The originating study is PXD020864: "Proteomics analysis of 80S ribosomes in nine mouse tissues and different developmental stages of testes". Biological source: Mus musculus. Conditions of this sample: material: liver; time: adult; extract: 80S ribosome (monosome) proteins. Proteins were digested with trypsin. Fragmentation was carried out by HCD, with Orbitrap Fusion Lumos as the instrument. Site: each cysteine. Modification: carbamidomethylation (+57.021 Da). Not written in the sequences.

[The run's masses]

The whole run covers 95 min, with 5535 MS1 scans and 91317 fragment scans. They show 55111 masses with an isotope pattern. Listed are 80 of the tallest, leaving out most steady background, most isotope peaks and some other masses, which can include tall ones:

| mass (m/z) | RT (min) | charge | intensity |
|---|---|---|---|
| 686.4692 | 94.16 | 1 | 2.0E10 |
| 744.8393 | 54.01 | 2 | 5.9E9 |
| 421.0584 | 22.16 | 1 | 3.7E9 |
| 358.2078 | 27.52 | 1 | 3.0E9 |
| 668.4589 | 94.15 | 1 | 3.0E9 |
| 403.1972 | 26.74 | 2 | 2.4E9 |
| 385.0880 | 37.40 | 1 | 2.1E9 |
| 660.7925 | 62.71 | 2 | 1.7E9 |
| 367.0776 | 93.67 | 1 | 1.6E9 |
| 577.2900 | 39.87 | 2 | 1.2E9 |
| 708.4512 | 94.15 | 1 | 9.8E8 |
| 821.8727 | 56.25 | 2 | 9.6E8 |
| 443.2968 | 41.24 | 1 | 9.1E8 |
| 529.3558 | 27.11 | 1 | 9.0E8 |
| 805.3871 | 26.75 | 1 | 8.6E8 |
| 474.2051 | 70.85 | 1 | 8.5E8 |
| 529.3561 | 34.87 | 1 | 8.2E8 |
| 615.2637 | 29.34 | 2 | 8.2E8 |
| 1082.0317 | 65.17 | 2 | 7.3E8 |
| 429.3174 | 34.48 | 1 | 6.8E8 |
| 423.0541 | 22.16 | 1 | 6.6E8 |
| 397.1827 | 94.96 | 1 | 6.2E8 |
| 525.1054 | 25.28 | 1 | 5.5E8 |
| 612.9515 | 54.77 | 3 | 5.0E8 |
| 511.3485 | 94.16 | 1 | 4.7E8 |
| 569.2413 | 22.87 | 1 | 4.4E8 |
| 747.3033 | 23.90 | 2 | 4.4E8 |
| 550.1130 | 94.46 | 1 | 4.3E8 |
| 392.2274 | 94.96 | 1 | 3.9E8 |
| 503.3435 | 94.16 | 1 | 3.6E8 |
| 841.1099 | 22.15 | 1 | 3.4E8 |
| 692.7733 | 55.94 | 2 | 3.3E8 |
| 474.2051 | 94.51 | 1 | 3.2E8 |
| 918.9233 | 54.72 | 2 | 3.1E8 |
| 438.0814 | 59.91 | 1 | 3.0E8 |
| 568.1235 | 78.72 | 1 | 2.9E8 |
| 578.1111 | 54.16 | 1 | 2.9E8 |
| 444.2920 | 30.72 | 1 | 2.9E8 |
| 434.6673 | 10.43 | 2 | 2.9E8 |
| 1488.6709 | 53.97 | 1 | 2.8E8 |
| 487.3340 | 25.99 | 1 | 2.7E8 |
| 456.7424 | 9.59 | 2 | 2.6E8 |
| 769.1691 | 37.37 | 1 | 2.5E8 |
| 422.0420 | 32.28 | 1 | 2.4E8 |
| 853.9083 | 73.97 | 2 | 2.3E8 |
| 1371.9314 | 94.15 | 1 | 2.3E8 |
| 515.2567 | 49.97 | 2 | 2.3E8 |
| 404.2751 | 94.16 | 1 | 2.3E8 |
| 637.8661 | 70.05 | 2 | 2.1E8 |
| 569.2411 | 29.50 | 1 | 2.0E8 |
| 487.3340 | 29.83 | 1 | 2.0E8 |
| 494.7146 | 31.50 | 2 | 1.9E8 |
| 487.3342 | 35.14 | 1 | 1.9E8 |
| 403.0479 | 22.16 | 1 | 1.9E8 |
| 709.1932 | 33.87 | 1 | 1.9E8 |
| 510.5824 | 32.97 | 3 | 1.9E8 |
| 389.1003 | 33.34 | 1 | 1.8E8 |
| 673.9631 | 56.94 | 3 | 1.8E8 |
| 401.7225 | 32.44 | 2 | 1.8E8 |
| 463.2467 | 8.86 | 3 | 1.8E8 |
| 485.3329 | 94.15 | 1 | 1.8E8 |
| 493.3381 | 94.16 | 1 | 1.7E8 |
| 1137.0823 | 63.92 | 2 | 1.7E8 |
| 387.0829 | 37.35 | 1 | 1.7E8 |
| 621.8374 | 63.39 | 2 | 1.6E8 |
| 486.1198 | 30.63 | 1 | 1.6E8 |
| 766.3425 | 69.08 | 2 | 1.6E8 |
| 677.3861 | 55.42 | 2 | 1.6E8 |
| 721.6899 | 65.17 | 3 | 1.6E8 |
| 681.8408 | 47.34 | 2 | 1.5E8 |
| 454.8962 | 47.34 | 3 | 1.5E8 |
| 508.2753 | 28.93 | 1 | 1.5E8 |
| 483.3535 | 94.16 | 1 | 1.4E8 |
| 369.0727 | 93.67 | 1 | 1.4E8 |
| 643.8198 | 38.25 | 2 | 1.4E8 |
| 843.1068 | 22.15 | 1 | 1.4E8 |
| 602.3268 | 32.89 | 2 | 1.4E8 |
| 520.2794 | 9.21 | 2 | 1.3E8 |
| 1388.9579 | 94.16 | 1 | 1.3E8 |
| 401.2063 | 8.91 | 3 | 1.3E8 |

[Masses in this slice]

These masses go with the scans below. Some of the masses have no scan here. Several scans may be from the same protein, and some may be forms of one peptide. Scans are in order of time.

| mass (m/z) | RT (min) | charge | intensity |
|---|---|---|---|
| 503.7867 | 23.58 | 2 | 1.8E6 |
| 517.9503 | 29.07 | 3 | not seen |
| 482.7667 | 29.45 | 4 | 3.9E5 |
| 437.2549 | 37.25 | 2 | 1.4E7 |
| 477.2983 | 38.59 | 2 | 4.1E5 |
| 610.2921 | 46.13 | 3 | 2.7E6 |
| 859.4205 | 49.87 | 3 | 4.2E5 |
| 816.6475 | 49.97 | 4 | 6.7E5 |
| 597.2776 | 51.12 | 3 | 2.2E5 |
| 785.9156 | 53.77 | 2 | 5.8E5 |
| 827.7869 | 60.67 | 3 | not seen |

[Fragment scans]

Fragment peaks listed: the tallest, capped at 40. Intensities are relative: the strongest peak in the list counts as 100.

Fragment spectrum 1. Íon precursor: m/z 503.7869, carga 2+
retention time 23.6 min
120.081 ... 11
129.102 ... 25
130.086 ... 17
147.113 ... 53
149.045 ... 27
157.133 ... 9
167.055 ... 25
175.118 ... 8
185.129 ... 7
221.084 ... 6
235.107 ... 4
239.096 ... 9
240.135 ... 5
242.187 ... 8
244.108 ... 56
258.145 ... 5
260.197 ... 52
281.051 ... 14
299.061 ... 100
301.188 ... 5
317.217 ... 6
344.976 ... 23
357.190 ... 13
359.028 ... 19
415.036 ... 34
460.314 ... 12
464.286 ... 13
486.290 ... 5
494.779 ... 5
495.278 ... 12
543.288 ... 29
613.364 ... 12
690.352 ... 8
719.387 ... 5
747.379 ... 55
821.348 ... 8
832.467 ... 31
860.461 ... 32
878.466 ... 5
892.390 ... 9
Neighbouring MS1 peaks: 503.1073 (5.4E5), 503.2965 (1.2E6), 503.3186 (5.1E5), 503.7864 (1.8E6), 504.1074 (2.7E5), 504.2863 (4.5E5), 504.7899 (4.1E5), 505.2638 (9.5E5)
Peptide call: RVASEFGLK
Certainty: secure
Source protein: Cystathionine gamma-lyase (Cth, Q8VCN5)
Peak identities: 120.081 (imm(F)) | 129.102 (y1-H2O) | 130.086 (y1-NH3) | 147.113 (y1) | 240.135 (internal VAS-H2O) | 242.187 (y2-H2O) | 258.145 (internal VAS) | 260.197 (y2) | 317.217 (y3) | 464.286 (y4) | 494.779 (precursor-H2O^2) | 495.278 (precursor-NH3^2) | 543.288 (b5) | 690.352 (b6) | 719.387 (a7) | 747.379 (b7) | 832.467 (a8) | 860.461 (b8)

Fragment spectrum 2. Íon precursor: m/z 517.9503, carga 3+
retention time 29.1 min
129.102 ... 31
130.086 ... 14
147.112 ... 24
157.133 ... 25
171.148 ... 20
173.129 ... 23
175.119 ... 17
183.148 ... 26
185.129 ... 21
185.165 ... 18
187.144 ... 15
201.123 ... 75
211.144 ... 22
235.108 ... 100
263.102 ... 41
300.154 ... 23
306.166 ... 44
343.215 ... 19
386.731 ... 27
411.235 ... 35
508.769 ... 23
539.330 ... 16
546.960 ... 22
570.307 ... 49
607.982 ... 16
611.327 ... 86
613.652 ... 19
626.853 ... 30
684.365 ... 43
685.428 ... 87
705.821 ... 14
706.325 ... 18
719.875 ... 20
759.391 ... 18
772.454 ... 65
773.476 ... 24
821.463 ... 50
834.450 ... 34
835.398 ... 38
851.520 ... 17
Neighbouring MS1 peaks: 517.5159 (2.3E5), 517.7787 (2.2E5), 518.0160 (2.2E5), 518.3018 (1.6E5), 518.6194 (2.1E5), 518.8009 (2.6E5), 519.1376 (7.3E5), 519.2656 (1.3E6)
Peptide call: LADIGACAQIVHKR
Certainty: probable
Source protein: Cystathionine gamma-lyase (Cth, Q8VCN5)
Peak identities: 157.133 (a2) | 175.119 (y1) | 185.129 (b2) | 300.154 (b3) | 570.307 (y10^2) | 626.853 (y11^2) | 684.365 (y12^2) | 719.875 (y13^2) | 851.520 (y7)

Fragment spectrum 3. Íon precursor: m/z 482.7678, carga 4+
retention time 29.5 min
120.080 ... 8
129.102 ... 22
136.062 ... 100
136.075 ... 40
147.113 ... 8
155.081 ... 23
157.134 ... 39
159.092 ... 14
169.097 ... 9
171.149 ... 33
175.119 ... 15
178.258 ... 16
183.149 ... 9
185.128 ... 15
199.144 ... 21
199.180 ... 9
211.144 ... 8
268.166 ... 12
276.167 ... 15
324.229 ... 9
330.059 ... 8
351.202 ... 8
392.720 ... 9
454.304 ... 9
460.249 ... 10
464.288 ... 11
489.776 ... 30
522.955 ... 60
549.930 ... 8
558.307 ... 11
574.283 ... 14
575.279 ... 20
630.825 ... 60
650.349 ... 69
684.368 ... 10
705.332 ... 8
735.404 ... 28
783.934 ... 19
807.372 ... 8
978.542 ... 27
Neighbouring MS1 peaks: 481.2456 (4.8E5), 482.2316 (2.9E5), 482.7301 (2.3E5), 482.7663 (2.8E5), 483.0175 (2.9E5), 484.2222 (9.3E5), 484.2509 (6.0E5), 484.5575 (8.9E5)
Peptide call: VVYPGLPSHPQHELAKR
Certainty: probable
Source protein: Cystathionine gamma-lyase (Cth, Q8VCN5)
Peak identities: 136.075 (imm(Y)) | 155.081 (internal PG) | 157.134 (internal LA-CO) | 171.149 (a2) | 175.119 (y1) | 183.149 (internal LP-CO) | 185.128 (internal LA) | 199.144 (b2) | 211.144 (internal LP) | 268.166 (internal PGL) | 489.776 (y8^2) | 522.955 (y14^3) | 558.307 (y9^2) | 650.349 (y11^2) | 735.404 (y13^2) | 783.934 (y14^2) | 978.542 (y8)

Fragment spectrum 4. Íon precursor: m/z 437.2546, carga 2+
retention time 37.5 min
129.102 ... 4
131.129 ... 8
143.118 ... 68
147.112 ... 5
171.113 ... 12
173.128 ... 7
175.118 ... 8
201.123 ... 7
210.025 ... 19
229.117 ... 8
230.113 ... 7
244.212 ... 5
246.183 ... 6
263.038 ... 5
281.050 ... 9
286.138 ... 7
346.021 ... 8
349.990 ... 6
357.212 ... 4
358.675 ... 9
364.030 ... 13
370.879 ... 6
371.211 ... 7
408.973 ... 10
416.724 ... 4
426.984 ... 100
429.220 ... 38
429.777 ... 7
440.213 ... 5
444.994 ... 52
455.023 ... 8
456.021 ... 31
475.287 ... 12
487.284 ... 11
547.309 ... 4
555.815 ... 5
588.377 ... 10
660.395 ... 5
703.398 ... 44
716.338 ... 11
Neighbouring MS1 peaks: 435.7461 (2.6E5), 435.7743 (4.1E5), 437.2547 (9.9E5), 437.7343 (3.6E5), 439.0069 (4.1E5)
Peptide call: GIDLTQVK
Certainty: secure
Source protein: Dihydrolipoyllysine-residue acetyltransferase component of pyruvate dehydrogenase complex, mitochondrial (Dlat, Q8BMF4)
Peak identities: 129.102 (y1-H2O) | 143.118 (a2) | 147.112 (y1) | 171.113 (b2) | 246.183 (y2) | 286.138 (b3) | 357.212 (y3-NH3) | 475.287 (y4) | 588.377 (y5) | 703.398 (y6)

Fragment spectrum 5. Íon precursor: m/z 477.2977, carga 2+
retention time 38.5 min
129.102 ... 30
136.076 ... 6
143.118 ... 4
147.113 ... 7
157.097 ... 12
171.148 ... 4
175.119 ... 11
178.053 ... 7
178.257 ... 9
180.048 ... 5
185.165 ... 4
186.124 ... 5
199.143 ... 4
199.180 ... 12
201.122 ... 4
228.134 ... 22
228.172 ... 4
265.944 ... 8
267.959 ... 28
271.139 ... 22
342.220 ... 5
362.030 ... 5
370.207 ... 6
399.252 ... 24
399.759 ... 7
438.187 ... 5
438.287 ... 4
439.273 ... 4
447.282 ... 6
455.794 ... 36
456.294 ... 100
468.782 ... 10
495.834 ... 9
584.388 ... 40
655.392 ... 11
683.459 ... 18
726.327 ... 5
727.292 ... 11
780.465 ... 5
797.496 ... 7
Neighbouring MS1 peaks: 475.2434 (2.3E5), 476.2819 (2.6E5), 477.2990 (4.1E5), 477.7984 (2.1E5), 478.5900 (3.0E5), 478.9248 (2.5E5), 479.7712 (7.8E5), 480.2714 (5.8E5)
Peptide call: (+43.01)-LNVKPLAR
Certainty: probable
Source protein: Acetyl-CoA acetyltransferase, mitochondrial (Acat1, Q8QZT1)
Peak identities: 129.102 (a1) | 157.097 (b1) | 175.119 (y1) | 228.172 (internal VK) | 271.139 (b2) | 370.207 (b3) | 399.252 (y7^2) | 439.273 (y4-NH3) | 456.294 (y4) | 468.782 (precursor-NH3^2) | 584.388 (y5) | 683.459 (y6) | 780.465 (y7-NH3) | 797.496 (y7)

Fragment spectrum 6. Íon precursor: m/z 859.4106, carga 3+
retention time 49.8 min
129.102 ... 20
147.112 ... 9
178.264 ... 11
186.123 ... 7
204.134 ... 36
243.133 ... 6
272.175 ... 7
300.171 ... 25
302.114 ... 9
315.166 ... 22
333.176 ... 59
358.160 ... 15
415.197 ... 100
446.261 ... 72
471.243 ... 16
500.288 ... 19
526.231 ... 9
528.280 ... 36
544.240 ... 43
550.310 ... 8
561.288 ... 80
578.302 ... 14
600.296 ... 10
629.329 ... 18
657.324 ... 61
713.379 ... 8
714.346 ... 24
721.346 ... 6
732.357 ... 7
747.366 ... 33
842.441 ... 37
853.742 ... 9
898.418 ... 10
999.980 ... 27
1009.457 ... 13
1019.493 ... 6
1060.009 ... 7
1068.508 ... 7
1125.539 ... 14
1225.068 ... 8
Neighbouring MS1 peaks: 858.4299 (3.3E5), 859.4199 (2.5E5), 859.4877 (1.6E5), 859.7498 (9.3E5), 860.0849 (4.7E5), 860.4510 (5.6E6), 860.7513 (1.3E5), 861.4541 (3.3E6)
Peptide call: KTETVCTFQDGALVQHQQWDGK
Certainty: uncertain
Source protein: Fatty acid-binding protein 5 (Fabp5, Q05816), if the peptide is right
Peak identities: 129.102 (y1-H2O) | 147.112 (y1) | 186.123 (y2-H2O) | 204.134 (y2) | 732.357 (y13-H2O^2) | 853.742 (precursor-NH3^3) | 898.418 (y7) | 1009.457 (y17^2) | 1125.539 (y9)

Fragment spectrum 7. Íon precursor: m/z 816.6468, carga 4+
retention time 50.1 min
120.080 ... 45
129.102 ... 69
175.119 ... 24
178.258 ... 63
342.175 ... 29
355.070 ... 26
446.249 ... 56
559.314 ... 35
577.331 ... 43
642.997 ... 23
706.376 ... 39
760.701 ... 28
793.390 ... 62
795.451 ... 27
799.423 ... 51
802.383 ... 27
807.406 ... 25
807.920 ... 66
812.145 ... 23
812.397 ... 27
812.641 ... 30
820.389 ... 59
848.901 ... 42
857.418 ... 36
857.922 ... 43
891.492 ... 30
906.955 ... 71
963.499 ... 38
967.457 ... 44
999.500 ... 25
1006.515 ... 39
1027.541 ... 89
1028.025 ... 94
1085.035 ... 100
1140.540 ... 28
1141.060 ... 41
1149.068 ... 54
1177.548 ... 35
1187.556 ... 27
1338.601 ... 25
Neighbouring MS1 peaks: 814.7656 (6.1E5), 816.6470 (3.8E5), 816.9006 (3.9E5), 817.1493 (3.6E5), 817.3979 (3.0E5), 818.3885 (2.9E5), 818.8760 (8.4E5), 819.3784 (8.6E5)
Peptide call: KTETVCTFQDGALVQHQQWDGKESTITR
Certainty: secure
Source protein: Fatty acid-binding protein 5 (Fabp5, Q05816)
Peak identities: 120.080 (imm(F)) | 175.119 (y1) | 446.249 (y8^2) | 559.314 (b5) | 577.331 (y5) | 706.376 (y6) | 793.390 (y13^2) | 802.383 (b7-H2O) | 812.145 (precursor-H2O^4) | 812.397 (precursor-NH3^4) | 812.641 (precursor-NH3^4 13C) | 820.389 (b7) | 848.901 (y14-NH3^2) | 857.418 (y14^2) | 857.922 (y14^2 13C) | 891.492 (y8) | 906.955 (y15^2) | 963.499 (y16^2) | 967.457 (b8) | 1006.515 (y9) | 1085.035 (y19^2) | 1149.068 (y20^2) | 1338.601 (b12)

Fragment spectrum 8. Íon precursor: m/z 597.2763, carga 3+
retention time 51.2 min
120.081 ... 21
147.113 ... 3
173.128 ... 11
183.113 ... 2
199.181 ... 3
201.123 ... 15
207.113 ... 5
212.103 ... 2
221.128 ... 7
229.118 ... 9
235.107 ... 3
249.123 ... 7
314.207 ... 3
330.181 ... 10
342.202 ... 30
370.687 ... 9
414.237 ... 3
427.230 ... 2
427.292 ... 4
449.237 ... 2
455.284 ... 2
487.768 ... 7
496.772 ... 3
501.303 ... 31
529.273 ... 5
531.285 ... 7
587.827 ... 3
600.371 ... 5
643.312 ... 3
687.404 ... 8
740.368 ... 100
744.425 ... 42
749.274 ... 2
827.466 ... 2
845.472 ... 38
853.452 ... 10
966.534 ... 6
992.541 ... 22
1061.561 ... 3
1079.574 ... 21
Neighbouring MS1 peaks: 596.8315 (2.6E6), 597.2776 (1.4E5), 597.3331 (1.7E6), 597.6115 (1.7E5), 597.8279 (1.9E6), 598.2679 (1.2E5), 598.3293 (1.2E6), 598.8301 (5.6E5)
Peptide call: RQCSGCPGMVSFYIK
Certainty: uncertain
Source protein: Cystathionine gamma-lyase (Cth, Q8VCN5), if the peptide is right
Peak identities: 120.081 (imm(F)) | 147.113 (y1) | 749.274 (b6)
Probably co-isolated: ISFTGSVPTGVK, charge 2, m/z 596.83; its peaks: 201.123 (b2) | 449.237 (b4) | 501.303 (y5) | 600.371 (y6) | 687.404 (y7) | 744.425 (y8) | 845.472 (y9) | 992.541 (y10) | 1079.574 (y11)

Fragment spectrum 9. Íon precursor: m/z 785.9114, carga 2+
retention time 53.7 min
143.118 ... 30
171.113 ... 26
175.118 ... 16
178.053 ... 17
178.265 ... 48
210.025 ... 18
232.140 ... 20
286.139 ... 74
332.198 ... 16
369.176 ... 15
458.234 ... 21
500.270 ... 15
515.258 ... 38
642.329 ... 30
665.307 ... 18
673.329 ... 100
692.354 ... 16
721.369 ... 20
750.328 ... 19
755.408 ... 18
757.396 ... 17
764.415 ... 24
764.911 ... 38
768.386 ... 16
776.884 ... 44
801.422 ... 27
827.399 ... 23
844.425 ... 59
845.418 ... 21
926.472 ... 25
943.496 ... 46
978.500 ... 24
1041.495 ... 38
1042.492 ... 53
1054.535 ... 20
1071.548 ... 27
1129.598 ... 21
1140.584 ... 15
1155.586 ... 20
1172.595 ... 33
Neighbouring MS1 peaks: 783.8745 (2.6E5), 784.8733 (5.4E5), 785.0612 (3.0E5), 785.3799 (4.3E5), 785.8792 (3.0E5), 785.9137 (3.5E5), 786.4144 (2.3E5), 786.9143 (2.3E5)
Against scan 4, this peptide measures about 697.31 Da heavier. The peaks in common include that scan's b2 and b3. Moved by the same mass: that scan's y1 to 844.425 (y8 here), y2 to 943.496 (y9 here), y4 to 1172.595 (y11 here).
Peptide call: GIDLTQVK(+43.01)GTGPEGR
Certainty: probable
Source protein: Dihydrolipoyllysine-residue acetyltransferase component of pyruvate dehydrogenase complex, mitochondrial (Dlat, Q8BMF4)
Peak identities: 143.118 (a2) | 171.113 (b2) | 175.118 (y1) | 232.140 (y2) | 286.139 (b3) | 458.234 (y4) | 500.270 (b5) | 515.258 (y5) | 673.329 (y7) | 692.354 (y13-NH3^2) | 757.396 (y14^2) | 827.399 (y8-NH3) | 844.425 (y8) | 926.472 (y9-NH3) | 943.496 (y9) | 1054.535 (y10-NH3) | 1071.548 (y10) | 1155.586 (y11-NH3) | 1172.595 (y11)

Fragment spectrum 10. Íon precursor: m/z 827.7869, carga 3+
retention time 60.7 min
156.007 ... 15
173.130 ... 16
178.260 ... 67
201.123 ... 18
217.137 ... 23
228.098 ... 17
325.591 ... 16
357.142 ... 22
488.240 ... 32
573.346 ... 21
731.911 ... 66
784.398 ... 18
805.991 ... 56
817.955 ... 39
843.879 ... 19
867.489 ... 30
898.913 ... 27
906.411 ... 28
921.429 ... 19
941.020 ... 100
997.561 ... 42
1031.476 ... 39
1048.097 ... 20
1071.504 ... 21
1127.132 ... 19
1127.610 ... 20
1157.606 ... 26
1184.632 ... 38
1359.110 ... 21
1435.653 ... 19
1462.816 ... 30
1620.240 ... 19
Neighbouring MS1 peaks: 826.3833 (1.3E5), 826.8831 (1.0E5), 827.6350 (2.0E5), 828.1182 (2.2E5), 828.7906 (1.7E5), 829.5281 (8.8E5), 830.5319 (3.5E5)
Peptide call: ISGETIFVTAPHEATAGIIGVNRK
Certainty: probable
Source protein: Clathrin heavy chain 1 (Cltc, Q68FD5)
Peak identities: 173.130 (a2) | 201.123 (b2) | 488.240 (b5) | 573.346 (y5) | 731.911 (y14^2) | 817.955 (y16^2) | 867.489 (y17^2) | 941.020 (y18^2) | 997.561 (y19^2) | 1048.097 (y20^2) | 1184.632 (y23^2) | 1462.816 (y14)

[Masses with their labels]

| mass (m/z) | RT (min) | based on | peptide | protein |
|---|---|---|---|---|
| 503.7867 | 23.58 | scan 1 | RVASEFGLK | Cth |
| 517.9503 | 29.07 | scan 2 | LADIGACAQIVHKR | Cth |
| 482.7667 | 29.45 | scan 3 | VVYPGLPSHPQHELAKR | Cth |
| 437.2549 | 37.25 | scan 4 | GIDLTQVK | Dlat |
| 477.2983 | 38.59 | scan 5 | (+43.01)-LNVKPLAR | Acat1 |
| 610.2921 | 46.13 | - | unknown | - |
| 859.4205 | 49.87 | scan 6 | KTETVCTFQDGALVQHQQWDGK (uncertain) | Fabp5, if the peptide is right |
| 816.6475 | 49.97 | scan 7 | KTETVCTFQDGALVQHQQWDGKESTITR | Fabp5 |
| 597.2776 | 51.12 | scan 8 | RQCSGCPGMVSFYIK (uncertain) | Cth, if the peptide is right |
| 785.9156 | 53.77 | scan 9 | GIDLTQVK(+43.01)GTGPEGR | Dlat |
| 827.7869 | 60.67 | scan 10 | ISGETIFVTAPHEATAGIIGVNRK | Cltc |

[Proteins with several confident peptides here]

- Scans 1, 2 and 3: 3 peptides of Cystathionine gamma-lyase (Cth, Q8VCN5). These scans cover residues 122-130, 165-178 and 288-304 of its 398 residues. Scan 8 may belong here too.
- Scans 4 and 9: 2 peptides of Dihydrolipoyllysine-residue acetyltransferase component of pyruvate dehydrogenase complex, mitochondrial (Dlat, Q8BMF4). These scans cover residues 364-378 of its 642 residues.